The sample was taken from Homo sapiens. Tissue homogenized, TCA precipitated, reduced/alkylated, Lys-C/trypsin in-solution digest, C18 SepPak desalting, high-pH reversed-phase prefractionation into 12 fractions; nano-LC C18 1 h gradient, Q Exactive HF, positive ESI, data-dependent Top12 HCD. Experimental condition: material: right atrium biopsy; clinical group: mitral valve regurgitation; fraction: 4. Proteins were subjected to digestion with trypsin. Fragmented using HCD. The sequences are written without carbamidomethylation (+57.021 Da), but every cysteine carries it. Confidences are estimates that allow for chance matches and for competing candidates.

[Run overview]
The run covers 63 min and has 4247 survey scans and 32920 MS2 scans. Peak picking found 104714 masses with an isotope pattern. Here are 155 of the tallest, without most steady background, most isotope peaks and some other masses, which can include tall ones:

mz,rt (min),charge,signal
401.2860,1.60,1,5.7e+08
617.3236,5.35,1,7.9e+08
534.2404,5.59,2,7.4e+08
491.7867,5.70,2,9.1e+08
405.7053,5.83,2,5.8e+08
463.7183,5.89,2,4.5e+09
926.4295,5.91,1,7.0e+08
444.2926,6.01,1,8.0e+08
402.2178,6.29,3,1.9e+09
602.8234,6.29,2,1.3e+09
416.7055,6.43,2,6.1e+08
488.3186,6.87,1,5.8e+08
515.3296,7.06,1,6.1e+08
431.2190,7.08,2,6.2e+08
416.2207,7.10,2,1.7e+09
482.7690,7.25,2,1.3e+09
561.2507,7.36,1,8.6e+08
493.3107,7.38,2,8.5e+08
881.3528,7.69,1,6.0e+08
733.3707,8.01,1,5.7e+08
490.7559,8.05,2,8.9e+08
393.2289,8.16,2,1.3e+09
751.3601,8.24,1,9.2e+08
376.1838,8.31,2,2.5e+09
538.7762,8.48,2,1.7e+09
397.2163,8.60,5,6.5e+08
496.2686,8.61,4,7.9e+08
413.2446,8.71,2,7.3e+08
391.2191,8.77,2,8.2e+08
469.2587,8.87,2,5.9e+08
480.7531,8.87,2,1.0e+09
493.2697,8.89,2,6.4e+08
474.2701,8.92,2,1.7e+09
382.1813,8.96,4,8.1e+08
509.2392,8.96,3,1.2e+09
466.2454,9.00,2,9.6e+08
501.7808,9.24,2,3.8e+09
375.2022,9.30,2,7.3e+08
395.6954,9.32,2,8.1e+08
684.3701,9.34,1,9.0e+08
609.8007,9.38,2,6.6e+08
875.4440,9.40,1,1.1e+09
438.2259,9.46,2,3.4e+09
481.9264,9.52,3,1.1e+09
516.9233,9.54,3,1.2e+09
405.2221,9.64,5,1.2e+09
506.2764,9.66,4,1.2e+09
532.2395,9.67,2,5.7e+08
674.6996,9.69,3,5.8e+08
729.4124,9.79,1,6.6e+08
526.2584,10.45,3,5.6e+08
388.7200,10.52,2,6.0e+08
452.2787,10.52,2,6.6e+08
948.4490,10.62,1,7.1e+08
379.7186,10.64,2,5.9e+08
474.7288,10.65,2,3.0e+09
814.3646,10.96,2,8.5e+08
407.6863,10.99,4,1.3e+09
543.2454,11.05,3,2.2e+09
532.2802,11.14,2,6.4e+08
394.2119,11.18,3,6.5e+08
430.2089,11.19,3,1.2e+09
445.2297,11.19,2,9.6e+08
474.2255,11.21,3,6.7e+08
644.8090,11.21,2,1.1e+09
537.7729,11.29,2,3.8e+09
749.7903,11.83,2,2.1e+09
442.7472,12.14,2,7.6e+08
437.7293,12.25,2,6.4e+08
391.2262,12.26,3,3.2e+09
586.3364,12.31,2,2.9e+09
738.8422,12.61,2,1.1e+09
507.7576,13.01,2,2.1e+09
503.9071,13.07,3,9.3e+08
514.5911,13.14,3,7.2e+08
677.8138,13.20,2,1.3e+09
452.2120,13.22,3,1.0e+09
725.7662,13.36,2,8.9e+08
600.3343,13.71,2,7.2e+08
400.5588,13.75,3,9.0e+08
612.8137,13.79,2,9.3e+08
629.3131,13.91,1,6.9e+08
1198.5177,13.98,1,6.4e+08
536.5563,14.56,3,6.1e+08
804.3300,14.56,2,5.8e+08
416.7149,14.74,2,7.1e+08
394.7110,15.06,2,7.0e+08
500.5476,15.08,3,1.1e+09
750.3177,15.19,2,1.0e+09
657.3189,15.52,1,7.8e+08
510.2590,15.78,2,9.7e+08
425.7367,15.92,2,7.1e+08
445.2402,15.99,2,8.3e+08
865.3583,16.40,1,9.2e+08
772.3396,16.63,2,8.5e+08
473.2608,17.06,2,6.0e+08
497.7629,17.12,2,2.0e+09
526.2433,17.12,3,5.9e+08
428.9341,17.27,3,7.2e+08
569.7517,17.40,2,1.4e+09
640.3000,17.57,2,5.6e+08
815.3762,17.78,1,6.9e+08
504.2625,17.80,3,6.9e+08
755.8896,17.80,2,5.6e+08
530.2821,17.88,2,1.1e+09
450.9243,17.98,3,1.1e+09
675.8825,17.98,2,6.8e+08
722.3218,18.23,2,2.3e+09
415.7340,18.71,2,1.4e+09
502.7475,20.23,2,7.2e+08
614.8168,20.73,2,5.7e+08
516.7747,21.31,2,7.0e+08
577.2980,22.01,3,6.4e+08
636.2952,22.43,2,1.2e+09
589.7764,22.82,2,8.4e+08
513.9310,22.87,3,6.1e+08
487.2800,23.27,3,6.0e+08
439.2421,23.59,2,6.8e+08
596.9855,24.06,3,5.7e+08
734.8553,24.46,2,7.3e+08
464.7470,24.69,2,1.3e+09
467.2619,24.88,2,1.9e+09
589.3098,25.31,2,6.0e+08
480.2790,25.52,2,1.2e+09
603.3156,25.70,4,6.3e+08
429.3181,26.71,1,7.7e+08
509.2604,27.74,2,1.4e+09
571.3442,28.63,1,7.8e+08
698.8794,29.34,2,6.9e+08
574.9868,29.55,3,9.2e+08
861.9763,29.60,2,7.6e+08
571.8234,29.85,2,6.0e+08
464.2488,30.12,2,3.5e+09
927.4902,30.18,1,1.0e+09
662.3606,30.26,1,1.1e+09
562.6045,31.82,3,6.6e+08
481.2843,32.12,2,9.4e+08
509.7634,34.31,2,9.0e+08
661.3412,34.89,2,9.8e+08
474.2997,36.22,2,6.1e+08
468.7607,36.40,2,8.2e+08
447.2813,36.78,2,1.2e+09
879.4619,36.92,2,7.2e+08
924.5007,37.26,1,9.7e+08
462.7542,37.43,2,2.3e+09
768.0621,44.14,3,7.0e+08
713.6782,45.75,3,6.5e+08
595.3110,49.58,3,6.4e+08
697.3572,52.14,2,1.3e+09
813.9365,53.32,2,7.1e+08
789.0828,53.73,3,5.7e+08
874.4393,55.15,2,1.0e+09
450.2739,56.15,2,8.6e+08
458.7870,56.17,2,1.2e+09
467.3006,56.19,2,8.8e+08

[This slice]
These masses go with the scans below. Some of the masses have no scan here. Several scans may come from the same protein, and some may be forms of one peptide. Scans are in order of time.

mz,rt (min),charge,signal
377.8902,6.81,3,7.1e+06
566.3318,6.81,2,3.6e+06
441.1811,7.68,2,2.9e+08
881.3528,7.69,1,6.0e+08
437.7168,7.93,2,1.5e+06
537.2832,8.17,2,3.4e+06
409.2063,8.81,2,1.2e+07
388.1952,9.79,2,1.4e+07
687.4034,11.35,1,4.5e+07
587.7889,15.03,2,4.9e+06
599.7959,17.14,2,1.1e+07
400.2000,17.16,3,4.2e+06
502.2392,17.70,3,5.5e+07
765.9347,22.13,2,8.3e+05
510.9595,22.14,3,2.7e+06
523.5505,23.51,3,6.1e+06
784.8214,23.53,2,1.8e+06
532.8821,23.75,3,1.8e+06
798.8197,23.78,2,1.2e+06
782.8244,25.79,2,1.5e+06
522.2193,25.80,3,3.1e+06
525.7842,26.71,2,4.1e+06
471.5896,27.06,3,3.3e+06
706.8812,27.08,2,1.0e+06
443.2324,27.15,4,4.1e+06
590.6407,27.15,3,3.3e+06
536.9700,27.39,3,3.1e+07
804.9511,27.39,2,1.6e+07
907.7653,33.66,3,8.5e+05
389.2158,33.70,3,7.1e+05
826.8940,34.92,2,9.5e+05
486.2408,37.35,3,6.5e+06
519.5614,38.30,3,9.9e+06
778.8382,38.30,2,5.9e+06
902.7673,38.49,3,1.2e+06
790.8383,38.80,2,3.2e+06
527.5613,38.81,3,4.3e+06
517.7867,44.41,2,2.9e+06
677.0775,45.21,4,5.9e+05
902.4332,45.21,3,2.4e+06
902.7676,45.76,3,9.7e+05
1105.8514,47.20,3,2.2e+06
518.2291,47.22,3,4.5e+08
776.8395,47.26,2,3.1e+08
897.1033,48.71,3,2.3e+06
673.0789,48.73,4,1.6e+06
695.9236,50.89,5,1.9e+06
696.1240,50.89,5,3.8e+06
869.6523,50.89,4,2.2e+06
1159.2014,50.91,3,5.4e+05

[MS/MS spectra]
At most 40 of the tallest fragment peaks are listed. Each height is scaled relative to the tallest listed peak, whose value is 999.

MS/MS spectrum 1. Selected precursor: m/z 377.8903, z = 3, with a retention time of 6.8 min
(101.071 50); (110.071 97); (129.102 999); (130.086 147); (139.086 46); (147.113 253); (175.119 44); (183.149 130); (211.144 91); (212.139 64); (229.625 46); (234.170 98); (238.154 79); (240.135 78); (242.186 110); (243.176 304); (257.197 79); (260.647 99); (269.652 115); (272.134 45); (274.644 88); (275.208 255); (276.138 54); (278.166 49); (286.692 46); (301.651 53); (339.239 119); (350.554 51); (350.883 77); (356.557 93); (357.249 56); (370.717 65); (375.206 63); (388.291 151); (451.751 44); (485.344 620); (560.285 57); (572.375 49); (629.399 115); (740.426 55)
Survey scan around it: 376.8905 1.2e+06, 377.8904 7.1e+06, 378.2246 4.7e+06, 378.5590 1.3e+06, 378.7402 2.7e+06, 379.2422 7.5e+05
Peak labels: 101.071: immonium Q | 129.102: y1-H2O | 130.086: y1-NH3 | 147.113: y1 | 183.149: int(PL-CO) | 211.144: int(PL) | 212.139: b2-CH4SO | 242.186: int(LK) | 243.176: y4^2 | 257.197: y2-H2O | 272.134: b5-NH3^2 | 275.208: y2 | 276.138: b2 | 286.692: y5^2 | 339.239: int(PLK) | 356.557: precursor-CH4SO^3 | 370.717: y7-NH3^2 | 375.206: b3 | 388.291: y3 | 485.344: y4 | 560.285: b5 | 572.375: y5 | 629.399: y6 | 740.426: y7-NH3
Candidates, best first: {"M[+15.9949]KVQGSPLKK": "confident"}

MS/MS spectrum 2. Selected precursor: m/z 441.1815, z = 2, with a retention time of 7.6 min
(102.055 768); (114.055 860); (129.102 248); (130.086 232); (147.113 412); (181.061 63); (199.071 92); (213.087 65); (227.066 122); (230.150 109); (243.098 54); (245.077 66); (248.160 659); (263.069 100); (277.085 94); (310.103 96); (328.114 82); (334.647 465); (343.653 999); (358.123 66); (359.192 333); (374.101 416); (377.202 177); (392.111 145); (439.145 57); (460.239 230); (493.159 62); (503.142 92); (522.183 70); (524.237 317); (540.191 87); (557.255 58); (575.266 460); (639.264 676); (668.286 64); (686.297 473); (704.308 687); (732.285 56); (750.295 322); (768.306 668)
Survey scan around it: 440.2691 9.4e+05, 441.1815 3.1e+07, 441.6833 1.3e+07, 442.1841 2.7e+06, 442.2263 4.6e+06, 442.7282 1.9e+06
Peak labels: 102.055: immonium E | 114.055: b1 | 129.102: y1-H2O | 130.086: y1-NH3 | 147.113: y1 | 227.066: int(ED-H2O) | 230.150: y2-H2O | 243.098: b2 | 245.077: int(ED) | 248.160: y2 | 263.069: int(DM[+15.9949]) | 277.085: int(M[+15.9949]E) | 358.123: b3 | 359.192: y3-H2O | 374.101: int(EDM[+15.9949]-H2O) | 377.202: y3 | 392.111: int(EDM[+15.9949]) | 460.239: y4-CH4SO | 493.159: int(DM[+15.9949]ET) | 524.237: y4 | 575.266: y5-CH4SO | 639.264: y5 | 704.308: y6-CH4SO | 750.295: y6-H2O | 768.306: y6
Candidates, best first: {"[+42.0106]-AEDM[+15.9949]ETK": "confident"}

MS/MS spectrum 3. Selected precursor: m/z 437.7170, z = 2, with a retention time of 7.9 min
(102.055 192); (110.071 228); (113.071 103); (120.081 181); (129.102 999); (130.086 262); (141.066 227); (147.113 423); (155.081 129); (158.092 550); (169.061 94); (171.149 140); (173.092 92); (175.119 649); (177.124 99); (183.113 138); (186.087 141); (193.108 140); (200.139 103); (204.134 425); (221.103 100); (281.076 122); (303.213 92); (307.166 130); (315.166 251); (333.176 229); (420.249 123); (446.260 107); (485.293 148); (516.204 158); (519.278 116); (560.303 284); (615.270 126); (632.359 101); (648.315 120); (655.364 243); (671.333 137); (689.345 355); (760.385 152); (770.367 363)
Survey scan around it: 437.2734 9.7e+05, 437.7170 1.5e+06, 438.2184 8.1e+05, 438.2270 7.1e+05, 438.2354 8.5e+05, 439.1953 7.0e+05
Peak labels: 102.055: immonium E | 129.102: y1-H2O | 130.086: y1-NH3 | 147.113: y1 | 158.092: a2 | 169.061: b2-NH3 | 186.087: b2 | 204.134: y2 | 315.166: y3-H2O | 333.176: y3 | 446.260: y4 | 560.303: y5 | 671.333: y6-H2O | 689.345: y6 | 760.385: y7
Candidates, best first: {"NAENLEGK": "confident"}

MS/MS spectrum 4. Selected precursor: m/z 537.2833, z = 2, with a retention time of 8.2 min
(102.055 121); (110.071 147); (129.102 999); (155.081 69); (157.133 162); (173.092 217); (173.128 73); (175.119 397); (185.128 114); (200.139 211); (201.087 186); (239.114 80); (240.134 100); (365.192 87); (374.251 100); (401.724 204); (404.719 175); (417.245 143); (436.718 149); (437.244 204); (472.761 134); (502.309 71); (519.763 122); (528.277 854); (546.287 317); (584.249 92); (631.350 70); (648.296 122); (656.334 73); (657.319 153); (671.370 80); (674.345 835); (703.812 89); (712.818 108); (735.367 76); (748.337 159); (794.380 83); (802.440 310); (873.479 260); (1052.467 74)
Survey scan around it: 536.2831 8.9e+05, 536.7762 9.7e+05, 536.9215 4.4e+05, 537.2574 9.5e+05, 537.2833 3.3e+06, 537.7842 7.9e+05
Peak labels: 102.055: a1 | 173.092: a2 | 175.119: y1 | 200.139: int(AK) | 201.087: b2 | 401.724: y6^2 | 417.245: y3 | 437.244: y7^2 | 472.761: y8^2 | 528.277: b5 | 546.287: y4 | 656.334: y5-H2O | 657.319: b6 | 674.345: y5 | 802.440: y6 | 873.479: y7
Candidates, best first: {"EAAKQELER": "confident"}

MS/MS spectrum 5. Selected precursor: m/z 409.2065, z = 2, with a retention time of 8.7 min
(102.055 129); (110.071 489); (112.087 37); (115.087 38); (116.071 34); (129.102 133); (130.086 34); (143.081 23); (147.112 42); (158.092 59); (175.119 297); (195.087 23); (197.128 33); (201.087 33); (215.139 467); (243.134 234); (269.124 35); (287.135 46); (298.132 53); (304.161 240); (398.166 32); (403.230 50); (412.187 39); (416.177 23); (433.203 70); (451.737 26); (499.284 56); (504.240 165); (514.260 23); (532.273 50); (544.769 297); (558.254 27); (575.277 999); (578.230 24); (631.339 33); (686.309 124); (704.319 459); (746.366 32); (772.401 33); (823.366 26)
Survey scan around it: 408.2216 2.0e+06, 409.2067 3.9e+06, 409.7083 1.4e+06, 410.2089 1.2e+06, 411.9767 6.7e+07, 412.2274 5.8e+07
Peak labels: 102.055: immonium E | 112.087: immonium R-NH3 | 115.087: int(AA-CO) | 143.081: int(AA) | 158.092: y1-NH3 | 175.119: y1 | 201.087: int(EA) | 215.139: a2 | 243.134: b2 | 287.135: y2-NH3 | 304.161: y2 | 416.177: y3-NH3 | 433.203: y3 | 504.240: y4 | 558.254: y5-NH3 | 575.277: y5 | 686.309: y6-H2O | 704.319: y6
Candidates, best first: {"IEAAEER": "possible", "LEAAEER": "possible"}
Likely interfering peptide: HGERDVEVER (3+, m/z 409.20): 195.087: b2 | 403.230: y3 | 532.273: y4 | 631.339: y5 | 746.366: y6 | 823.366: b7

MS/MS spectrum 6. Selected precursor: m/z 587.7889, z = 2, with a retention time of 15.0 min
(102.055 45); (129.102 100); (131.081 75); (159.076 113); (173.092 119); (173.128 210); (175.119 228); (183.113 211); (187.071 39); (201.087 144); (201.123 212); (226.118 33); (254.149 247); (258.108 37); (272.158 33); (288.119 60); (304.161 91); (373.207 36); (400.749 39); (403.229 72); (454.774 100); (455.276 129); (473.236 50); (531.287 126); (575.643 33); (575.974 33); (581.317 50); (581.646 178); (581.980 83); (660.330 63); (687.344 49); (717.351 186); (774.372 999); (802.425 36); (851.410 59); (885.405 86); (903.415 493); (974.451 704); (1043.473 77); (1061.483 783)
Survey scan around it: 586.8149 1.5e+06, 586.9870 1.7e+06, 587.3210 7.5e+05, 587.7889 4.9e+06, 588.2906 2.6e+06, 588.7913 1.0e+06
Peak labels: 102.055: immonium E | 131.081: int(SA-CO) | 159.076: int(SA) | 173.092: int(AE-CO) | 173.128: a2 | 175.119: y1 | 183.113: b2-H2O | 187.071: int(EG) | 201.087: int(AE) | 201.123: b2 | 254.149: b3-H2O | 258.108: int(EQ) | 272.158: b3 | 288.119: int(SAE) | 304.161: y2 | 403.229: y3 | 531.287: y4 | 660.330: y5 | 717.351: y6 | 774.372: y7 | 885.405: y8-H2O | 903.415: y8 | 974.451: y9 | 1043.473: y10-H2O | 1061.483: y10
Candidates, best first: {"ISAEGGEQVER": "confident"}

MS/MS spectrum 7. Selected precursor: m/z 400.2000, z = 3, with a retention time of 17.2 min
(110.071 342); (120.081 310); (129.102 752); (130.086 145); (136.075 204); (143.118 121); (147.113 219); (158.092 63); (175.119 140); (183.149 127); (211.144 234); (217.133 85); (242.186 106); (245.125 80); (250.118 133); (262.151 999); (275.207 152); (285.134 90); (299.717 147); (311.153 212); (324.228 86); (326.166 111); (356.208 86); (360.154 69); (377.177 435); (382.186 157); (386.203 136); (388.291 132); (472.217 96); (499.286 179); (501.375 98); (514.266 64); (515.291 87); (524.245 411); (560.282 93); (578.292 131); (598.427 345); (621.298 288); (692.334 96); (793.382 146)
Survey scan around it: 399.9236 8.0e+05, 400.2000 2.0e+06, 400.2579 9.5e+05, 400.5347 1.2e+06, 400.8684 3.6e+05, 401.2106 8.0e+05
Peak labels: 120.081: immonium F | 136.075: immonium Y | 158.092: y1-NH3 | 175.119: y1 | 245.125: y2-NH3 | 250.118: a2 | 262.151: y2 | 311.153: y5^2 | 360.154: y3-NH3 | 377.177: y3 | 524.245: y4 | 560.282: b5-H2O | 578.292: b5 | 621.298: y5 | 692.334: y6 | 793.382: y7
Candidates, best first: {"NYKTAPFDSR": "confident"}

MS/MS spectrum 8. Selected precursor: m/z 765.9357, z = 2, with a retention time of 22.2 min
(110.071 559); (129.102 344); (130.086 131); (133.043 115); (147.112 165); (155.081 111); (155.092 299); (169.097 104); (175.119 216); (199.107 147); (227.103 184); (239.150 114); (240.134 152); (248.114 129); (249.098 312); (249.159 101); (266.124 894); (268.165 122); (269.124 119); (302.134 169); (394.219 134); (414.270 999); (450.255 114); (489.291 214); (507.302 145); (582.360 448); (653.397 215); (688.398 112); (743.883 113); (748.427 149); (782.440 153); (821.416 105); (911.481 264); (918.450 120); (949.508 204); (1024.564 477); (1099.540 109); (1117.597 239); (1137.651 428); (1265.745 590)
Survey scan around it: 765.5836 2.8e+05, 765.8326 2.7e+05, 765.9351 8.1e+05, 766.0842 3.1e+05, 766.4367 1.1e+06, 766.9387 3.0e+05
Peak labels: 110.071: immonium H | 129.102: y1-H2O | 130.086: y1-NH3 | 147.112: y1 | 155.081: int(PG) | 169.097: int(AP) | 240.134: int(APA) | 248.114: b2-H2O | 249.098: b2-NH3 | 266.124: b2 | 268.165: int(PGI) | 394.219: b3 | 414.270: y4 | 489.291: b4-H2O | 507.302: b4 | 582.360: y6 | 653.397: y7 | 688.398: y13-H2O^2 | 782.440: y8 | 911.481: y9 | 949.508: b8 | 1024.564: y10 | 1117.597: b10 | 1137.651: y11 | 1265.745: y12
Candidates, best first: {"HQKIIEEAPAPGIK": "confident"}

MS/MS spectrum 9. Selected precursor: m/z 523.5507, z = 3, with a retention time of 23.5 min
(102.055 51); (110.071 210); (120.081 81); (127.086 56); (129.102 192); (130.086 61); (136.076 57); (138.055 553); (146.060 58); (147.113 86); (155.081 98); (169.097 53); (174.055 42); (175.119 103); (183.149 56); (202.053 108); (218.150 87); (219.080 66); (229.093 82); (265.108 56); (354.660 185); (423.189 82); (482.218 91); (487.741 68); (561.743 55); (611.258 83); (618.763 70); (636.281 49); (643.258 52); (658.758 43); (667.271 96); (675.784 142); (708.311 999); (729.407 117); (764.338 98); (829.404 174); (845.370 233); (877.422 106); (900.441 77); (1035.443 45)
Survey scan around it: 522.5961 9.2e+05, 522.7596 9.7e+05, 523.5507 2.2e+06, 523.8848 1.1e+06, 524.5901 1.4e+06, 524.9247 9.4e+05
Peak labels: 102.055: immonium E | 110.071: immonium H | 120.081: immonium F | 155.081: b2-CH4SO | 175.119: y1 | 219.080: b2 | 229.093: int(NN) | 354.660: y5^2 | 423.189: y6^2 | 482.218: y3 | 561.743: y8^2 | 611.258: y4 | 618.763: y9^2 | 667.271: y10-NH3^2 | 675.784: y10^2 | 708.311: y5 | 845.370: y6 | 1035.443: y7
Candidates, best first: {"AM[+15.9949]NNSW[+3.9949]HPECFR": "probable"}

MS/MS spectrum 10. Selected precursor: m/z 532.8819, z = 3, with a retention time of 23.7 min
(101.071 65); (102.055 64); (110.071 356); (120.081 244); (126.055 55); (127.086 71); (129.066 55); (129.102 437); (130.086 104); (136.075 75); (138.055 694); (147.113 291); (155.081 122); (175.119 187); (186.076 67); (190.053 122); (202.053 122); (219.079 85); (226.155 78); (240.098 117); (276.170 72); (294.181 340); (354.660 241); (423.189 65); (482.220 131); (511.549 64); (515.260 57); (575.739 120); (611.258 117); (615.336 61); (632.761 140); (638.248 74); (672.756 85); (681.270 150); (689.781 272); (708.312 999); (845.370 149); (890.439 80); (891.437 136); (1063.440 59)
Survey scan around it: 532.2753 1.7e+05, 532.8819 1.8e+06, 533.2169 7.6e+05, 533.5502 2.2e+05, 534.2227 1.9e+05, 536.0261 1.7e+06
Against scan 9, the neutral mass is about 27.99 Da heavier. Recurring here: that scan's b2, y1, y3, y4, y5, y5^2, y6 and y6^2. Moved by the same mass, divided by the ion's charge: scan 9's y7 to 1063.440, y8^2 to 575.739, y9^2 to 632.761, y10^2 to 689.781.
Peak labels: 102.055: immonium E | 110.071: immonium H | 120.081: immonium F | 155.081: b2-CH4SO | 175.119: y1 | 219.079: b2 | 354.660: y5^2 | 423.189: y6^2 | 482.220: y3 | 511.549: precursor-CH4SO^3 | 575.739: y8^2 | 611.258: y4 | 632.761: y9^2 | 681.270: y10-NH3^2 | 689.781: y10^2 | 708.312: y5 | 845.370: y6 | 1063.440: y7
Candidates, best first: {"AM[+15.9949]NNSW[+31.9898]HPECFR": "probable"}

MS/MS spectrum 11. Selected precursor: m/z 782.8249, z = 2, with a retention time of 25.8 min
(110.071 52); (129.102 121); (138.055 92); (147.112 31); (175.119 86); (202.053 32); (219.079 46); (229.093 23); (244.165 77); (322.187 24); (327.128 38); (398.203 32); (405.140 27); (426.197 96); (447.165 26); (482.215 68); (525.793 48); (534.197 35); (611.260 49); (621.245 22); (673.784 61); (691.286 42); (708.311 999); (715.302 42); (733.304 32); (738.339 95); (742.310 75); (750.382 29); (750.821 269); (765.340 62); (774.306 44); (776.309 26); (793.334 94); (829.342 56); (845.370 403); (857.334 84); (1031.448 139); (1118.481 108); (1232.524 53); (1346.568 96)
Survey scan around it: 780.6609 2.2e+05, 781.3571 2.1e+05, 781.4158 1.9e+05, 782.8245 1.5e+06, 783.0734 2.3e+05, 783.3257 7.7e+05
Relative to scan 9, this peptide measures about 4.00 Da lighter. Shared peaks include scan 9's b2, y1, y3, y4, y5 and y6. Shifted by that mass, divided by the ion's charge: that scan's y7 to 1031.448, y10^2 to 673.784.
Peak labels: 110.071: immonium H | 175.119: y1 | 219.079: b2 | 229.093: int(NN) | 322.187: y2 | 447.165: b4 | 482.215: y3 | 534.197: b5 | 611.260: y4 | 673.784: y10^2 | 691.286: y5-NH3 | 708.311: y5 | 750.821: precursor-CH4SO^2 | 774.306: precursor-NH3^2 | 793.334: b7-CH4SO | 829.342: a7 | 845.370: y6 | 857.334: b7 | 1031.448: y7 | 1118.481: y8 | 1232.524: y9 | 1346.568: y10
Candidates, best first: {"AM[+15.9949]NNSWHPECFR": "confident"}

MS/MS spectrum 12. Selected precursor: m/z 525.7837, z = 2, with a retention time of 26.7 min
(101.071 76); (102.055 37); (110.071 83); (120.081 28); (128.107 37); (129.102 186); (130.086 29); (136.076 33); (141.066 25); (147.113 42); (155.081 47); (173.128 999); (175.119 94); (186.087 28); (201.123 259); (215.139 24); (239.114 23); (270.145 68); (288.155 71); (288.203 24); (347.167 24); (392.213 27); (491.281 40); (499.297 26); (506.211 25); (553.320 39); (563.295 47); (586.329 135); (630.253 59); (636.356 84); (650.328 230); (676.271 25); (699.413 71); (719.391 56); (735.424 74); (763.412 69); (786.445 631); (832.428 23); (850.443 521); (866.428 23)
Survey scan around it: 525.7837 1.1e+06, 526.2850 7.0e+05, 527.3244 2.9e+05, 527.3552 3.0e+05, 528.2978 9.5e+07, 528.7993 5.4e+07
Peak labels: 101.071: immonium Q | 173.128: a2 | 175.119: y1 | 201.123: b2 | 270.145: b3-H2O | 288.155: b3 | 288.203: y2 | 499.297: y4-CH4SO | 563.295: y4 | 586.329: y5-CH4SO | 650.328: y5 | 699.413: y6-CH4SO | 763.412: y6 | 786.445: y7-CH4SO | 832.428: y7-H2O | 850.443: y7
Candidates, best first: {"TVSLSQM[+15.9949]LR": "confident"}

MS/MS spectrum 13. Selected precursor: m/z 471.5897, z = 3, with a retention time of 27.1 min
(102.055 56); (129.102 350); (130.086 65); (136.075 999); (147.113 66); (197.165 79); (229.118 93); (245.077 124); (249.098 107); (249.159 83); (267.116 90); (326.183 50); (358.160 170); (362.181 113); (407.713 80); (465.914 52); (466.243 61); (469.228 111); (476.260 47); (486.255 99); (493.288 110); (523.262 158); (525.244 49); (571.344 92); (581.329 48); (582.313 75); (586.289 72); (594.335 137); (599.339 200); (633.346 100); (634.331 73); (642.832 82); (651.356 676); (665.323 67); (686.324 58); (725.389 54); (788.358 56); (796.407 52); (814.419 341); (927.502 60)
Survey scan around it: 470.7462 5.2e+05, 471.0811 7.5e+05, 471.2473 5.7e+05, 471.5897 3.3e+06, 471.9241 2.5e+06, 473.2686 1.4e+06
Peak labels: 102.055: immonium E | 129.102: y1-H2O | 130.086: y1-NH3 | 136.075: immonium Y | 147.113: y1 | 229.118: int(LD) | 245.077: int(DE) | 326.183: y5^2 | 358.160: int(LDE) | 407.713: y6^2 | 465.914: precursor-NH3^3 | 469.228: b4-NH3 | 476.260: y3-NH3 | 486.255: b4 | 493.288: y3 | 571.344: a5 | 581.329: b5-H2O | 582.313: b5-NH3 | 586.289: y9^2 | 594.335: y4 | 599.339: b5 | 633.346: y5-H2O | 634.331: y5-NH3 | 642.832: y10^2 | 651.356: y5 | 796.407: y6-H2O | 814.419: y6 | 927.502: y7
Candidates, best first: {"KLDELYGTW[+3.9949]RK": "probable"}

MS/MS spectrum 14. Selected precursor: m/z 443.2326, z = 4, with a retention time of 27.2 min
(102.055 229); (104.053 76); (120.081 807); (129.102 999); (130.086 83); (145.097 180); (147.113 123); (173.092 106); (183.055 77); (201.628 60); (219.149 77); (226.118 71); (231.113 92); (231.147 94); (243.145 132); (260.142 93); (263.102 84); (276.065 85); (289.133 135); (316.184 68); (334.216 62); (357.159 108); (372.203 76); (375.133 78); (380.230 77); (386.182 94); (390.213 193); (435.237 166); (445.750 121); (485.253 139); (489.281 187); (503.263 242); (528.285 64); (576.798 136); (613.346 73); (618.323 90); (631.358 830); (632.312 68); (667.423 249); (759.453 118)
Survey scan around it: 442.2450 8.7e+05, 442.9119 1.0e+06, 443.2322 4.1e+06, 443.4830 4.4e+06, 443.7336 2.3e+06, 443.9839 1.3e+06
Peak labels: 102.055: immonium E | 104.053: immonium M | 120.081: immonium F | 129.102: y1-H2O | 130.086: y1-NH3 | 147.113: y1 | 226.118: b2-NH3 | 243.145: b2 | 260.142: int(MK) | 263.102: int(FD) | 289.133: int(CK) | 316.184: y5^2 | 357.159: int(PVC) | 372.203: b3-H2O | 380.230: y6^2 | 390.213: b3 | 435.237: y3 | 445.750: y7^2 | 485.253: int(KPVC) | 489.281: b4 | 503.263: y8^2 | 576.798: y9^2 | 618.323: b5 | 631.358: y5 | 632.312: y10-H2O^2 | 759.453: y6
Candidates, best first: {"NKFVEFDMKPVCKK": "confident"}

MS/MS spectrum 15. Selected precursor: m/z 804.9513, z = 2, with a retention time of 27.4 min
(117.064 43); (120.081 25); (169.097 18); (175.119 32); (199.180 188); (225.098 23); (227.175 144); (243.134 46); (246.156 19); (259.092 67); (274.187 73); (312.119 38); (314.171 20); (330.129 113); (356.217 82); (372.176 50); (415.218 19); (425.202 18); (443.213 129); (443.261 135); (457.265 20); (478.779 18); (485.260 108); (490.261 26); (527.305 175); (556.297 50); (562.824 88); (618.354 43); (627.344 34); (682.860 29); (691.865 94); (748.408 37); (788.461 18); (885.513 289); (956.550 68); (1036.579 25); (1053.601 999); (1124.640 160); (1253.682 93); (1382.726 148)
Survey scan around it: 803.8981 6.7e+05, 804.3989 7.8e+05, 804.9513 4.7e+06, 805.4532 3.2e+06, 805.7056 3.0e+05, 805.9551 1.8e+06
Peak labels: 169.097: int(AP) | 175.119: y1 | 199.180: a2 | 227.175: b2 | 243.134: int(IE) | 259.092: int(EE) | 274.187: y2 | 312.119: int(EEA-H2O) | 330.129: int(EEA) | 356.217: b3 | 372.176: int(IEE) | 443.213: int(IEEA) | 443.261: y8^2 | 457.265: a4 | 478.779: y9^2 | 485.260: b4 | 490.261: y4 | 527.305: y10^2 | 556.297: b5 | 562.824: y11^2 | 618.354: y5 | 627.344: y12^2 | 682.860: y13-H2O^2 | 691.865: y13^2 | 748.408: y14^2 | 788.461: y7 | 885.513: y8 | 956.550: y9 | 1036.579: y10-NH3 | 1053.601: y10 | 1124.640: y11 | 1253.682: y12 | 1382.726: y13
Candidates, best first: {"IIEEAPAPGIKSEVR": "confident"}

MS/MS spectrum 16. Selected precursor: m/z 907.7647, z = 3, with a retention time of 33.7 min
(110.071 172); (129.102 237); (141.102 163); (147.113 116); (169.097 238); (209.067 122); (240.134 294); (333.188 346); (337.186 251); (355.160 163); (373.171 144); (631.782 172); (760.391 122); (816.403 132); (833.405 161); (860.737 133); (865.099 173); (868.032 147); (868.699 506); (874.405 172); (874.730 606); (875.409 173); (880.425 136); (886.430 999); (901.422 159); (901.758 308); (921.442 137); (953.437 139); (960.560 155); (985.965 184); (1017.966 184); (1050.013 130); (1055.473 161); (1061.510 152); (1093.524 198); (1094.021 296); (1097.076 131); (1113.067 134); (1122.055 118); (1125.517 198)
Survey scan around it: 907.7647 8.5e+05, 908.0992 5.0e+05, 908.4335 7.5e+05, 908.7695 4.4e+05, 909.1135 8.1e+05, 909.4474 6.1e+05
Peak labels: 110.071: immonium H | 333.188: y3 | 355.160: b4-H2O | 373.171: b4 | 631.782: y12^2 | 760.391: y8 | 816.403: b8 | 886.430: precursor-CH4SO^3 | 901.758: precursor-H2O^3 | 921.442: y18-CH4SO^2 | 953.437: y18^2 | 985.965: y19-CH4SO^2 | 1017.966: y19^2
Candidates, best first: {"AATEVSKELSESQVHM[+15.9949]M[+15.9949]AAAVADGTR": "probable"}

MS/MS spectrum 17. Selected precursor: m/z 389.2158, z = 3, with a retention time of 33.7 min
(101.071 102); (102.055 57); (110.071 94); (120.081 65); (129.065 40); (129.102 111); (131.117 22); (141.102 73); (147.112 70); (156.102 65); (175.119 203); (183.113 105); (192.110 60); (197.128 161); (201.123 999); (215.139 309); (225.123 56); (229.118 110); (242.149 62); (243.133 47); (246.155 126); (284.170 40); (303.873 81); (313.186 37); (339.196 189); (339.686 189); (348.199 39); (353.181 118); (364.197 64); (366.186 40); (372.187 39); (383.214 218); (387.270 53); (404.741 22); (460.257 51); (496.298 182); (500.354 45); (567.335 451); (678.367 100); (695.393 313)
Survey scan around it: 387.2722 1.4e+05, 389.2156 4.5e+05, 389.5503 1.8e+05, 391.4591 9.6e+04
Peak labels: 101.071: immonium Q | 102.055: immonium E | 110.071: immonium H | 175.119: y1 | 192.110: y3^2 | 201.123: a2 | 215.139: int(LE-CO) | 225.123: int(LE-H2O) | 229.118: b2 | 242.149: int(IQ) | 243.133: int(LE) | 246.155: y2 | 284.170: y5^2 | 313.186: int(IQA) | 339.686: y6-NH3^2 | 348.199: y6^2 | 366.186: y3-NH3 | 383.214: y3 | 404.741: y7^2 | 460.257: y8-H2O^2 | 496.298: y4 | 567.335: y5 | 678.367: y6-NH3 | 695.393: y6
Candidates, best first: {"DLEIQALHAR": "confident"}

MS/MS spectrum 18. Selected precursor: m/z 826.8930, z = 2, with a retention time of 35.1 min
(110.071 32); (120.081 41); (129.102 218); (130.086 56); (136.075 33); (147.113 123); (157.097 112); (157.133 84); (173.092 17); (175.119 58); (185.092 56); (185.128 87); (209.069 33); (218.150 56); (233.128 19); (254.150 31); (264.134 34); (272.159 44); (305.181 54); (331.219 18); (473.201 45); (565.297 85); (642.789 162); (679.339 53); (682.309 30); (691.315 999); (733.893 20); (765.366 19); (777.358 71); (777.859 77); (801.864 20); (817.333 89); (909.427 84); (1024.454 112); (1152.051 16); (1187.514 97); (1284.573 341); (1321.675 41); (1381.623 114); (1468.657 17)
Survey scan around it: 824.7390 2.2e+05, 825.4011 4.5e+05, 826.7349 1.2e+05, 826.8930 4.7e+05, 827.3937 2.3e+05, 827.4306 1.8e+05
Peak labels: 129.102: y1-H2O | 130.086: y1-NH3 | 136.075: immonium Y | 147.113: y1 | 157.097: int(SP-CO) | 157.133: a2 | 185.092: int(SP) | 185.128: b2 | 218.150: y2 | 254.150: b3-H2O | 272.159: b3 | 305.181: y3 | 473.201: int(PPYD) | 565.297: y5 | 642.789: y11^2 | 679.339: y6 | 682.309: y12-H2O^2 | 691.315: y12^2 | 909.427: y8 | 1024.454: y9 | 1187.514: y10 | 1284.573: y11 | 1381.623: y12 | 1468.657: y13
Candidates, best first: {"ALSPPYDTENPYSAK": "confident"}

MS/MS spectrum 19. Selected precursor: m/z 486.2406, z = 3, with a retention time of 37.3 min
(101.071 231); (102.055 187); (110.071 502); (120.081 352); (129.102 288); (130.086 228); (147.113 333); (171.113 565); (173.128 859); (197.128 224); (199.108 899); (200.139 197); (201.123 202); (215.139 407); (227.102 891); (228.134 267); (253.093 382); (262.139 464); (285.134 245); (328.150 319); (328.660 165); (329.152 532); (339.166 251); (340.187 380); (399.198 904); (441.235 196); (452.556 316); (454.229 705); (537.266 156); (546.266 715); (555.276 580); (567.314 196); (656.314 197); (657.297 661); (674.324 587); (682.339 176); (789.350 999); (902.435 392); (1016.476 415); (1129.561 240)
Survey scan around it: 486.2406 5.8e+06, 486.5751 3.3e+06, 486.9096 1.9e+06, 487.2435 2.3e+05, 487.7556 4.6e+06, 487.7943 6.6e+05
Peak labels: 101.071: immonium Q | 102.055: immonium E | 110.071: immonium H | 120.081: immonium F | 129.102: y1-H2O | 130.086: y1-NH3 | 147.113: y1 | 171.113: a2 | 199.108: b2 | 200.139: int(LN-CO) | 227.102: int(PE) | 228.134: int(LN) | 253.093: int(HD) | 262.139: y2 | 285.134: int(FH) | 328.150: b3 | 328.660: y5-H2O^2 | 329.152: y5-NH3^2 | 340.187: int(PEL) | 399.198: y3 | 441.235: b4 | 452.556: y11^3 | 454.229: int(PELN) | 537.266: b5-H2O | 546.266: y4 | 555.276: b5 | 567.314: int(PELNL) | 656.314: y5-H2O | 657.297: y5-NH3 | 674.324: y5 | 682.339: int(PELNLD) | 789.350: y6 | 902.435: y7 | 1016.476: y8 | 1129.561: y9
Candidates, best first: {"TPELNLDQFHDK": "confident"}

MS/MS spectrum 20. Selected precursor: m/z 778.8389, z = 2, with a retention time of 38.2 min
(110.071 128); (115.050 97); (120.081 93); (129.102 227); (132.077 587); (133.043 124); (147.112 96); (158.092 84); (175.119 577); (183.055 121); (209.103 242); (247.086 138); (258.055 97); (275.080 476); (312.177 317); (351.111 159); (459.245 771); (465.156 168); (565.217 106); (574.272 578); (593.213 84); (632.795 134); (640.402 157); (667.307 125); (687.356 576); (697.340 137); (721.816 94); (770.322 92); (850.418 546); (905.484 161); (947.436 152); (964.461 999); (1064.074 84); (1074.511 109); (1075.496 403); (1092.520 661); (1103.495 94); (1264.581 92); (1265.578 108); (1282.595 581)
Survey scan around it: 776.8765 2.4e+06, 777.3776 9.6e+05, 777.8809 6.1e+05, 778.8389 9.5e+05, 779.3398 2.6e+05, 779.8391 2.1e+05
Peak labels: 110.071: immonium H | 120.081: immonium F | 133.043: immonium C(cam) | 158.092: y1-NH3 | 175.119: y1 | 247.086: a2 | 258.055: b2-NH3 | 275.080: b2 | 312.177: y2 | 351.111: int(CW[+3.9949]) | 459.245: y3 | 465.156: b3 | 565.217: a4 | 574.272: y4 | 593.213: b4 | 632.795: y9-H2O^2 | 687.356: y5 | 721.816: y10^2 | 770.322: precursor-NH3^2 | 850.418: y6 | 947.436: y7-NH3 | 964.461: y7 | 1074.511: y8-H2O | 1075.496: y8-NH3 | 1092.520: y8 | 1264.581: y9-H2O | 1265.578: y9-NH3 | 1282.595: y9
Candidates, best first: {"NCW[+3.9949]QNYLDFHR": "probable"}

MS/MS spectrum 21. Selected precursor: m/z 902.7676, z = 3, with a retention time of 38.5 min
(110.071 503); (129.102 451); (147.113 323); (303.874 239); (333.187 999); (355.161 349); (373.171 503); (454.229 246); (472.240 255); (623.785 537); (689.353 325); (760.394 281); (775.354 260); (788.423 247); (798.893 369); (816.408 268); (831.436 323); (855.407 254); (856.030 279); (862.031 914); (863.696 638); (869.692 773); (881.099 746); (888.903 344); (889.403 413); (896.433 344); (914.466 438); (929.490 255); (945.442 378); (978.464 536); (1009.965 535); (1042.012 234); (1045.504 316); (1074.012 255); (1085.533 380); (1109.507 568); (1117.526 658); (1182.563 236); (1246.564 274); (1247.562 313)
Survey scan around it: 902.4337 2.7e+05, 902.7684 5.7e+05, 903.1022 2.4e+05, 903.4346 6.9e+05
Peak labels: 110.071: immonium H | 333.187: y3 | 355.161: b4-H2O | 373.171: b4 | 454.229: b5-H2O | 472.240: b5 | 623.785: y12^2 | 689.353: y7 | 760.394: y8 | 798.893: b15^2 | 816.408: b8 | 831.436: y9 | 855.407: b16-H2O^2 | 881.099: precursor-CH4SO^3 | 888.903: y17^2 | 889.403: y17^2+i | 896.433: precursor-H2O^3 | 914.466: y10-CH4SO | 929.490: b9 | 945.442: y18^2 | 978.464: y10 | 1009.965: y19^2 | 1042.012: y20-CH4SO^2 | 1045.504: y11-CH4SO | 1074.012: y20^2 | 1085.533: y21-CH4SO^2 | 1109.507: y11 | 1117.526: y21^2 | 1182.563: y12-CH4SO | 1246.564: y12 | 1247.562: y12+i
Candidates, best first: {"AATEVSKELSESQVHMM[+15.9949]AAAVADGTR via the M+1 peak": "confident"}

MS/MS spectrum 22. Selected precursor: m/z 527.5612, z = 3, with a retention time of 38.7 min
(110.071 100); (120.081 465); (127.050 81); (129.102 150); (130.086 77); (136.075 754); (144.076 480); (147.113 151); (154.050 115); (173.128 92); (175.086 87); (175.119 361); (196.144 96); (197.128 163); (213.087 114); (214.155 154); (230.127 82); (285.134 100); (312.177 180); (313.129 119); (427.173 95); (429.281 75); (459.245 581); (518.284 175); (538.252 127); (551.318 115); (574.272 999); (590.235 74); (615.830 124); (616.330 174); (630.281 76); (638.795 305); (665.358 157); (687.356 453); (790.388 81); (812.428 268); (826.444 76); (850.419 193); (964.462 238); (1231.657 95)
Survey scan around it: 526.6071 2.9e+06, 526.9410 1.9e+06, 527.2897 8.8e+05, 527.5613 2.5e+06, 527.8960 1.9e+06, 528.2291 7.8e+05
Against scan 20, this peptide measures about 24.00 Da heavier. The peaks in common include that scan's y1, y2, y3, y4, y5, y6 and y7.
Peak labels: 110.071: immonium H | 120.081: immonium F | 136.075: immonium Y | 175.119: y1 | 230.127: y3^2 | 285.134: int(FH) | 312.177: y2 | 459.245: y3 | 538.252: y8-NH3^2 | 574.272: y4 | 687.356: y5 | 850.419: y6 | 964.462: y7
Candidates, best first: {"[+27.9949]-NCWQNYLDFHR": "probable"}

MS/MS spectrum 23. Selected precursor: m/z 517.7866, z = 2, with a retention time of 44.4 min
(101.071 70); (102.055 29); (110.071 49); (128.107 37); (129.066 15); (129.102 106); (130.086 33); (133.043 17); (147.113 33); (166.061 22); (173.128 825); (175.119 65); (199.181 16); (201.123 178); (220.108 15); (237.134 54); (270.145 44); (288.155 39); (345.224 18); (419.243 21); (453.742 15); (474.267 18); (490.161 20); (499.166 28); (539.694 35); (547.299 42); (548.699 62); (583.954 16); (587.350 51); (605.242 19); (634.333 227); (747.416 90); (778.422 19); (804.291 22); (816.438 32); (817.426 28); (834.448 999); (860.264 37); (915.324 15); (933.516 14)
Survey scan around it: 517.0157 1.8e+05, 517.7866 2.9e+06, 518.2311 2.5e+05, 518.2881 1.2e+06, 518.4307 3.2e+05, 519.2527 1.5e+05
Compared with scan 12, this peptide measures about 15.99 Da lighter. The peaks in common include that scan's b2, b3 and y1. Shifted by that mass: that scan's y4 to 547.299, y5 to 634.333, y6 to 747.416, y7 to 834.448.
Peak labels: 101.071: immonium Q | 173.128: a2 | 175.119: y1 | 201.123: b2 | 270.145: b3-H2O | 288.155: b3 | 419.243: y3 | 547.299: y4 | 634.333: y5 | 747.416: y6 | 816.438: y7-H2O | 817.426: y7-NH3 | 834.448: y7 | 933.516: y8
Candidates, best first: {"TVSLSQMLR": "confident"}

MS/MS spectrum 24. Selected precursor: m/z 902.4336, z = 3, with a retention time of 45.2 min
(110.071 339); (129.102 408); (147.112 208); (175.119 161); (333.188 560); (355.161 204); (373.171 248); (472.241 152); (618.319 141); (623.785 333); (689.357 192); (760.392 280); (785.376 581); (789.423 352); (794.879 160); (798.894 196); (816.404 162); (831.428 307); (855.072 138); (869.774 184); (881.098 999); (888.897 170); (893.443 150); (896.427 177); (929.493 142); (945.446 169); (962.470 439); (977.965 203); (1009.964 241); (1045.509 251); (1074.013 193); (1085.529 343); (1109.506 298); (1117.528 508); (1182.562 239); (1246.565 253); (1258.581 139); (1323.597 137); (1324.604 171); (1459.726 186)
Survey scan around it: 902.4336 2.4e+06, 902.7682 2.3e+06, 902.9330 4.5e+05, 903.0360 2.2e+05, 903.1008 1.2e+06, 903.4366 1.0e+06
Against scan 16, the neutral mass is about 15.99 Da lighter. The peaks in common include that scan's b4, b8, y3 and y8. Shifted by that mass, divided by the ion's charge: that scan's y12^2 to 623.785, y18^2 to 945.446, y19^2 to 1009.964.
Peak labels: 110.071: immonium H | 175.119: y1 | 333.188: y3 | 355.161: b4-H2O | 373.171: b4 | 472.241: b5 | 618.319: y6 | 623.785: y12^2 | 689.357: y7 | 760.392: y8 | 798.894: b15^2 | 816.404: b8 | 831.428: y9 | 855.072: y24^3 | 881.098: precursor-CH4SO^3 | 888.897: y17^2 | 896.427: precursor-H2O^3 | 929.493: b9 | 945.446: y18^2 | 962.470: y10 | 977.965: y19-CH4SO^2 | 1009.964: y19^2 | 1045.509: y11-CH4SO | 1074.013: y20^2 | 1085.529: y21-CH4SO^2 | 1109.506: y11 | 1117.528: y21^2 | 1182.562: y12-CH4SO | 1246.565: y12 | 1459.726: b14
Candidates, best first: {"AATEVSKELSESQVHM[+15.9949]MAAAVADGTR": "probable"}

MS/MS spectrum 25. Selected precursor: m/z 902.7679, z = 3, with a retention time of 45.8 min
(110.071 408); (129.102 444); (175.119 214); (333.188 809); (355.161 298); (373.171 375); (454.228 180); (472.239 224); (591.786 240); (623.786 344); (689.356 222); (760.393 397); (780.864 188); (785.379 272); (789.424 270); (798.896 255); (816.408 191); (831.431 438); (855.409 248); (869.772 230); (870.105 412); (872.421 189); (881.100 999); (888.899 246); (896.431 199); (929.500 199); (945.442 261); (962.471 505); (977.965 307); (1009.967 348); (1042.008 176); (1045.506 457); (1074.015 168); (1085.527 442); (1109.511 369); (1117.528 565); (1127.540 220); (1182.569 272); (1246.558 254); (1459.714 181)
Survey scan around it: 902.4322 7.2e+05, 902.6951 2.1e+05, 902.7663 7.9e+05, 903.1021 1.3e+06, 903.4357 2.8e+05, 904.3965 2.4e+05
Peak labels: 110.071: immonium H | 175.119: y1 | 333.188: y3 | 355.161: b4-H2O | 373.171: b4 | 454.228: b5-H2O | 472.239: b5 | 591.786: y12-CH4SO^2 | 623.786: y12^2 | 689.356: y7 | 760.393: y8 | 780.864: y15^2 | 798.896: b15^2 | 816.408: b8 | 831.431: y9 | 872.421: b16^2 | 881.100: precursor-CH4SO^3 | 888.899: y17^2 | 896.431: precursor-H2O^3 | 929.500: b9 | 945.442: y18^2 | 962.471: y10 | 977.965: y19-CH4SO^2 | 1009.967: y19^2 | 1042.008: y20-CH4SO^2 | 1045.506: y11-CH4SO | 1074.015: y20^2 | 1085.527: y21-CH4SO^2 | 1109.511: y11 | 1117.528: y21^2 | 1182.569: y12-CH4SO | 1246.558: y12 | 1459.714: b14
Candidates, best first: {"AATEVSKELSESQVHM[+15.9949]MAAAVADGTR via the M+1 peak": "confident"}

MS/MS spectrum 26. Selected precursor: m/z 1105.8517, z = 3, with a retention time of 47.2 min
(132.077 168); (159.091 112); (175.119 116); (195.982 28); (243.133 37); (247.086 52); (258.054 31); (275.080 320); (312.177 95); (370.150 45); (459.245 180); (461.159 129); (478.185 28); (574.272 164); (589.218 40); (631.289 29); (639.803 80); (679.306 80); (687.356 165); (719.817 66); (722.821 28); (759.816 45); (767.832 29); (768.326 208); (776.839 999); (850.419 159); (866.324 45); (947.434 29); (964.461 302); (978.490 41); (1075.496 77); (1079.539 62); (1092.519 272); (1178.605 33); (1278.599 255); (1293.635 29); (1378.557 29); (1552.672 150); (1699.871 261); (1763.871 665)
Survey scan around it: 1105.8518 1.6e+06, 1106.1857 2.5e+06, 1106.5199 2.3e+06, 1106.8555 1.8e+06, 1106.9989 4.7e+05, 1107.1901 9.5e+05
Peak labels: 159.091: immonium W | 175.119: y1 | 247.086: int(NC-CO) | 275.080: int(NC) | 312.177: y2 | 459.245: y3 | 461.159: int(NCW) | 574.272: y4 | 589.218: int(NCWQ) | 631.289: y9-NH3^2 | 639.803: y9^2 | 687.356: y5 | 719.817: y10^2 | 767.832: y11-H2O^2 | 768.326: y11-NH3^2 | 776.839: y11^2 | 850.419: y6 | 947.434: y7-NH3 | 964.461: y7 | 1075.496: y8-NH3 | 1092.519: y8 | 1278.599: y9 | 1552.672: y11
Candidates, best first: {"TAPFDSRFPNQNQTRNCWQNYLDFHR via the M+3 peak": "probable"}

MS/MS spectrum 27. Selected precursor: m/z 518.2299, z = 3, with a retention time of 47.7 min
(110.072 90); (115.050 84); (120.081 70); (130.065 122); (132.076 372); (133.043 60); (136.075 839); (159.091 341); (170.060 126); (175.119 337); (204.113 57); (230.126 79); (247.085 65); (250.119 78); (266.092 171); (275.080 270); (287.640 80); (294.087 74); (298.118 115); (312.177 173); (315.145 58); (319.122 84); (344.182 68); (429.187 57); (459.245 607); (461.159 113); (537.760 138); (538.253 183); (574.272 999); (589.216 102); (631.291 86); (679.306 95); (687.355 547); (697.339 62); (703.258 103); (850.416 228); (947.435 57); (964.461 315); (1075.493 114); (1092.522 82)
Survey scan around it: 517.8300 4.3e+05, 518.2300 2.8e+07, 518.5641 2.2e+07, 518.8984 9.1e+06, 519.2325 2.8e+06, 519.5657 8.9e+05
Against scan 20, the neutral mass is about 4.00 Da lighter. Shared peaks include scan 20's y1, y2, y3, y4, y5, y6, y7 and y8. Moved by the same mass: scan 20's b3 to 461.159, b4 to 589.216.
Peak labels: 110.072: immonium H | 120.081: immonium F | 133.043: immonium C(cam) | 136.075: immonium Y | 159.091: immonium W | 175.119: y1 | 230.126: y3^2 | 247.085: a2 | 275.080: b2 | 287.640: y4^2 | 312.177: y2 | 315.145: int(WQ) | 344.182: y5^2 | 429.187: int(WQN) | 459.245: y3 | 461.159: b3 | 537.760: y8-H2O^2 | 538.253: y8-NH3^2 | 574.272: y4 | 589.216: b4 | 631.291: y9-NH3^2 | 687.355: y5 | 703.258: b5 | 850.416: y6 | 947.435: y7-NH3 | 964.461: y7 | 1075.493: y8-NH3 | 1092.522: y8
Candidates, best first: {"NCWQNYLDFHR": "confident"}

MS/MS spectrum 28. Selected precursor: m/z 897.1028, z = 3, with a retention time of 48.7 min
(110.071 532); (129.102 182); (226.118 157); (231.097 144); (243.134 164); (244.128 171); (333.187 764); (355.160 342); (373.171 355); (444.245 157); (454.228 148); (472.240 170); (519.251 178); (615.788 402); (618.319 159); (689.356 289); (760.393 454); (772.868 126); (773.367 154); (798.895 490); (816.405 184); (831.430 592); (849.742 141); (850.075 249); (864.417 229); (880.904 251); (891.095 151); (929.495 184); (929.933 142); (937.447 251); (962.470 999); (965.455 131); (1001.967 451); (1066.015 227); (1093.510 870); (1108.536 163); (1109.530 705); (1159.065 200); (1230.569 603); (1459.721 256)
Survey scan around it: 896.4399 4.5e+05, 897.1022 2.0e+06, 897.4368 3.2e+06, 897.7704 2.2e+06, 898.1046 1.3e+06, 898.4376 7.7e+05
Relative to scan 24, this peptide measures about 15.99 Da lighter. Recurring here: scan 24's b14, b15^2, y3, y6, y7, y8, y9 and y10. Shifted by that mass, divided by the ion's charge: that scan's y11 to 1093.510, y12 to 1230.569, y12^2 to 615.788, y17^2 to 880.904, y18^2 to 937.447.
Peak labels: 110.071: immonium H | 226.118: b3-H2O | 231.097: int(TE) | 243.134: int(EL) | 244.128: b3 | 333.187: y3 | 355.160: b4-H2O | 373.171: b4 | 444.245: a5 | 454.228: b5-H2O | 472.240: b5 | 519.251: y5 | 615.788: y12^2 | 618.319: y6 | 689.356: y7 | 760.393: y8 | 772.868: y15^2 | 773.367: y15^2+i | 798.895: b15^2 | 816.405: b8 | 831.430: y9 | 849.742: y24^3 | 850.075: y24^3+i | 864.417: b16^2 | 880.904: y17^2 | 891.095: precursor-H2O^3 | 929.495: b9 | 929.933: b17^2 | 937.447: y18^2 | 962.470: y10 | 965.455: b18^2 | 1001.967: y19^2 | 1066.015: y20^2 | 1093.510: y11 | 1109.530: y21^2 | 1159.065: y22^2 | 1230.569: y12 | 1459.721: b14
Candidates, best first: {"AATEVSKELSESQVHMMAAAVADGTR": "confident"}

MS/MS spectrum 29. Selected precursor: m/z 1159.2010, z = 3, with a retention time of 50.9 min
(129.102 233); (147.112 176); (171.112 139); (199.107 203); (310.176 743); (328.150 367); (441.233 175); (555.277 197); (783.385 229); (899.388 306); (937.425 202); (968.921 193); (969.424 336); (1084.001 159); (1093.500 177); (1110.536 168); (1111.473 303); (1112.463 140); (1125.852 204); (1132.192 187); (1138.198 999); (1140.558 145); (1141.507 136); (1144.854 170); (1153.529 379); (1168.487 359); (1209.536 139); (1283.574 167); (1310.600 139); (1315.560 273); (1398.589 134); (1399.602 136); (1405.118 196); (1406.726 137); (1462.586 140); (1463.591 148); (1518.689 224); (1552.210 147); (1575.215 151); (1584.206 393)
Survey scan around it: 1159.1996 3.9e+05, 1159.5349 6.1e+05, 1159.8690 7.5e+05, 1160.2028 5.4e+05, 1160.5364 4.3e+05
Relative to scan 19, the neutral mass is about 2018.88 Da heavier. The peaks in common include scan 19's b2, b3, b4, b5 and y1.
Peak labels: 129.102: y1-H2O | 147.112: y1 | 171.112: a2 | 199.107: b2 | 310.176: y2 | 328.150: b3 | 441.233: b4 | 555.277: b5 | 783.385: b7 | 899.388: y7 | 968.921: y16^2 | 969.424: y16^2+i | 1111.473: y9 | 1153.529: precursor-NH3^3 | 1168.487: y10 | 1209.536: y20^2 | 1310.600: b11 | 1315.560: y11 | 1398.589: y12-CH4SO | 1399.602: y12-CH4SO+i | 1462.586: y12 | 1463.591: y12+i
Candidates, best first: {"TPELNLDQFHDKTPYTIM[+15.9949]FGPDKCGEDYK": "confident"}

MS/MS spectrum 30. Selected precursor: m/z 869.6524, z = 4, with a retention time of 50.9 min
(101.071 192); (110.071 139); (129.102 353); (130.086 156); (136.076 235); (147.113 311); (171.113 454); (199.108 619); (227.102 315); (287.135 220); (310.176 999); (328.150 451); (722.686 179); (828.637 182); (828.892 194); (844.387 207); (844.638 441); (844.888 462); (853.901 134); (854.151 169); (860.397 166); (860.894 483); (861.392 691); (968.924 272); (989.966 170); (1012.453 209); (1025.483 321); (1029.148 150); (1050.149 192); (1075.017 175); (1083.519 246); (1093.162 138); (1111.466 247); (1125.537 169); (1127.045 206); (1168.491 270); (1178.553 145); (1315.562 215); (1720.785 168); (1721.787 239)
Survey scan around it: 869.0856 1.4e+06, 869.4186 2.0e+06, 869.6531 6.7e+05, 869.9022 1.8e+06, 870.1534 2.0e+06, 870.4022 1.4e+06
The same neutral mass as scan 29, in a different charge state and at about the same time. Shared peaks include that scan's b2, b3, y1, y2, y9, y10, y11 and y16^2.
Peak labels: 101.071: immonium Q | 110.071: immonium H | 129.102: y1-H2O | 130.086: y1-NH3 | 136.076: immonium Y | 147.113: y1 | 171.113: a2 | 199.108: b2 | 227.102: int(PE) | 310.176: y2 | 328.150: b3 | 844.387: y28^4 | 844.638: y28^4+i | 844.888: y28^4+2i | 968.924: y16^2 | 1012.453: y25^3 | 1050.149: y26^3 | 1093.162: y27^3 | 1111.466: y9 | 1168.491: y10 | 1178.553: b10-NH3 | 1315.562: y11
Candidates, best first: {"TPELNLDQFHDKTPYTIM[+15.9949]FGPDKCGEDYK": "probable"}

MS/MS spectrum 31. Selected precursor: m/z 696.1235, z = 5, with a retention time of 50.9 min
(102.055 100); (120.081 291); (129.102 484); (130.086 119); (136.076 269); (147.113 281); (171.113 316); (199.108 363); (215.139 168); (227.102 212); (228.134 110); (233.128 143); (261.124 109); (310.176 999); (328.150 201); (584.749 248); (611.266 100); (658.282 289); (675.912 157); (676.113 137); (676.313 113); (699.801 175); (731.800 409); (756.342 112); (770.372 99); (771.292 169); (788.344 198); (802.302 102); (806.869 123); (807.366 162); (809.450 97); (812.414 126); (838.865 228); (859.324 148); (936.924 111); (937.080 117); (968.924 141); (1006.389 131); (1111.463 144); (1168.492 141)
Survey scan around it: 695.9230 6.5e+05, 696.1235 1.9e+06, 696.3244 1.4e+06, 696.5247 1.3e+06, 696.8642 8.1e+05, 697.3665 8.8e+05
Peak labels: 102.055: immonium E | 120.081: immonium F | 129.102: y1-H2O | 130.086: y1-NH3 | 136.076: immonium Y | 147.113: y1 | 171.113: a2 | 199.108: b2 | 215.139: int(TI) | 227.102: int(PE) | 228.134: int(LN) | 233.128: int(PY-CO) | 261.124: int(PY) | 310.176: y2 | 328.150: b3 | 584.749: y10^2 | 611.266: y5 | 658.282: y11^2 | 699.801: y12-CH4SO^2 | 731.800: y12^2 | 756.342: y13-CH4SO^2 | 770.372: b13^2 | 771.292: y6 | 788.344: y13^2 | 806.869: y14-CH4SO^2 | 807.366: y14-CH4SO^2+i | 838.865: y14^2 | 936.924: y16-CH4SO^2 | 968.924: y16^2 | 1111.463: y9 | 1168.492: y10
Candidates, best first: {"TPELNLDQFHDKTPYTIM[+15.9949]FGPDKCGEDYK via the M+1 peak": "probable"}

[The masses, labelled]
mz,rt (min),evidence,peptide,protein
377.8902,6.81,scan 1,M[+15.9949]KVQGSPLKK,AKAP12
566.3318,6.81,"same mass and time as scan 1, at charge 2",M[+15.9949]KVQGSPLKK,AKAP12
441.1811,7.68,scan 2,[+42.0106]-AEDM[+15.9949]ETK,COX6B1
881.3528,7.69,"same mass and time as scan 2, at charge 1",[+42.0106]-AEDM[+15.9949]ETK,COX6B1
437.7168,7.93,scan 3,NAENLEGK,TRIP11
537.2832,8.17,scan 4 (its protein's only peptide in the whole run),EAAKQELER,ITSN2 (rests on one peptide)
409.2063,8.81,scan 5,IEAAEER (I or L uncertain),CANX (or a close relative)
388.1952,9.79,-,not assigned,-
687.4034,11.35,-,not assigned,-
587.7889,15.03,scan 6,ISAEGGEQVER,APOL2
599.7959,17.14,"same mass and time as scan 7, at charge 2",NYKTAPFDSR,COX6B1
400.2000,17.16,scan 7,NYKTAPFDSR,COX6B1
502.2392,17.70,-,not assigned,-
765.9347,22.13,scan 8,HQKIIEEAPAPGIK,MCCC1
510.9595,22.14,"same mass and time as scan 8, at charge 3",HQKIIEEAPAPGIK,MCCC1
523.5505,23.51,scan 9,AM[+15.9949]NNSW[+3.9949]HPECFR,LIMS1 (or a close relative)
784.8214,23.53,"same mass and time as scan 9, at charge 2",AM[+15.9949]NNSW[+3.9949]HPECFR,LIMS1 (or a close relative)
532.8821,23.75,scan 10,AM[+15.9949]NNSW[+31.9898]HPECFR,LIMS1 (or a close relative)
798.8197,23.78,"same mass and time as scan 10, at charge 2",AM[+15.9949]NNSW[+31.9898]HPECFR,LIMS1 (or a close relative)
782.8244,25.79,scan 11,AM[+15.9949]NNSWHPECFR,LIMS1 (or a close relative)
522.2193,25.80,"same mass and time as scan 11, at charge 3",AM[+15.9949]NNSWHPECFR,LIMS1 (or a close relative)
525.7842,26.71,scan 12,TVSLSQM[+15.9949]LR,FAM114A1
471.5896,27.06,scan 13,KLDELYGTW[+3.9949]RK,RPL4
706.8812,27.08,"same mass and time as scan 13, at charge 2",KLDELYGTW[+3.9949]RK,RPL4
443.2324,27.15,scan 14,NKFVEFDMKPVCKK,LIMS1
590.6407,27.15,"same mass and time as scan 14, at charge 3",NKFVEFDMKPVCKK,LIMS1
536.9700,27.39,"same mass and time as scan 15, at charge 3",IIEEAPAPGIKSEVR,MCCC1
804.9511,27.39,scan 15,IIEEAPAPGIKSEVR,MCCC1
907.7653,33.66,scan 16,AATEVSKELSESQVHM[+15.9949]M[+15.9949]AAAVADGTR,AKAP12
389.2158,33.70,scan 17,DLEIQALHAR,TRIP11
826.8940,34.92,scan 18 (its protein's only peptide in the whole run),ALSPPYDTENPYSAK,NTN4 (rests on one peptide)
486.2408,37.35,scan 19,TPELNLDQFHDK,CANX
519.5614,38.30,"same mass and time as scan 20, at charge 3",NCW[+3.9949]QNYLDFHR,COX6B1
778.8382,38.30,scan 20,NCW[+3.9949]QNYLDFHR,COX6B1
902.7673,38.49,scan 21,AATEVSKELSESQVHMM[+15.9949]AAAVADGTR via the M+1 peak,AKAP12
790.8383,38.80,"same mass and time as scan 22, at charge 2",[+27.9949]-NCWQNYLDFHR,COX6B1
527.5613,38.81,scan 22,[+27.9949]-NCWQNYLDFHR,COX6B1
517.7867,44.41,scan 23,TVSLSQMLR,FAM114A1
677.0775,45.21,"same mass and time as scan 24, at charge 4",AATEVSKELSESQVHM[+15.9949]MAAAVADGTR,AKAP12
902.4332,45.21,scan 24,AATEVSKELSESQVHM[+15.9949]MAAAVADGTR,AKAP12
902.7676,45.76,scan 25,AATEVSKELSESQVHM[+15.9949]MAAAVADGTR via the M+1 peak,AKAP12
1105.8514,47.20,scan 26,TAPFDSRFPNQNQTRNCWQNYLDFHR via the M+3 peak,COX6B1
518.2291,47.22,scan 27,NCWQNYLDFHR,COX6B1
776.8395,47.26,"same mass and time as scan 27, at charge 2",NCWQNYLDFHR,COX6B1
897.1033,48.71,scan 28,AATEVSKELSESQVHMMAAAVADGTR,AKAP12
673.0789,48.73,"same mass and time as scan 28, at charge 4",AATEVSKELSESQVHMMAAAVADGTR,AKAP12
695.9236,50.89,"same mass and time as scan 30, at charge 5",TPELNLDQFHDKTPYTIM[+15.9949]FGPDKCGEDYK,CANX
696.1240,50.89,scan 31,TPELNLDQFHDKTPYTIM[+15.9949]FGPDKCGEDYK via the M+1 peak,CANX
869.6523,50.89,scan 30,TPELNLDQFHDKTPYTIM[+15.9949]FGPDKCGEDYK,CANX
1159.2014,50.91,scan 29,TPELNLDQFHDKTPYTIM[+15.9949]FGPDKCGEDYK,CANX

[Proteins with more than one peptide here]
- Scans 1, 16, 21, 24, 25 and 28: 2 peptides of A-kinase anchor protein 12 (AKAP12, Q02952). These scans cover residues 509-518 and 876-901 of its 1782 residues.
- Scans 2, 7, 20, 22, 26 and 27: 4 peptides of Cytochrome c oxidase subunit 6B1 (COX6B1, P14854). These scans cover residues 2-8 and 11-39 of its 86 residues.
- Scans 3 and 17: 2 peptides of Thyroid receptor-interacting protein 11 (TRIP11, Q15643). These scans cover residues 1065-1074 and 1708-1715 of its 1979 residues.
- Scans 5, 19, 29, 30 and 31: 3 peptides of Calnexin (CANX, P27824). These scans cover residues 171-199 and 474-480 of its 592 residues. 1 of the peptides could also come from a close relative.
- Scans 8 and 15: 2 peptides of Methylcrotonoyl-CoA carboxylase subunit alpha, mitochondrial (MCCC1, Q96RQ3). These scans cover residues 282-299 of its 725 residues.
- Scans 9, 10, 11 and 14: 2 peptides of LIM and senescent cell antigen-like-containing domain protein 1 (LIMS1, P48059). These scans cover residues 85-96 and 289-302 of its 325 residues. 1 of the peptides could also come from a close relative.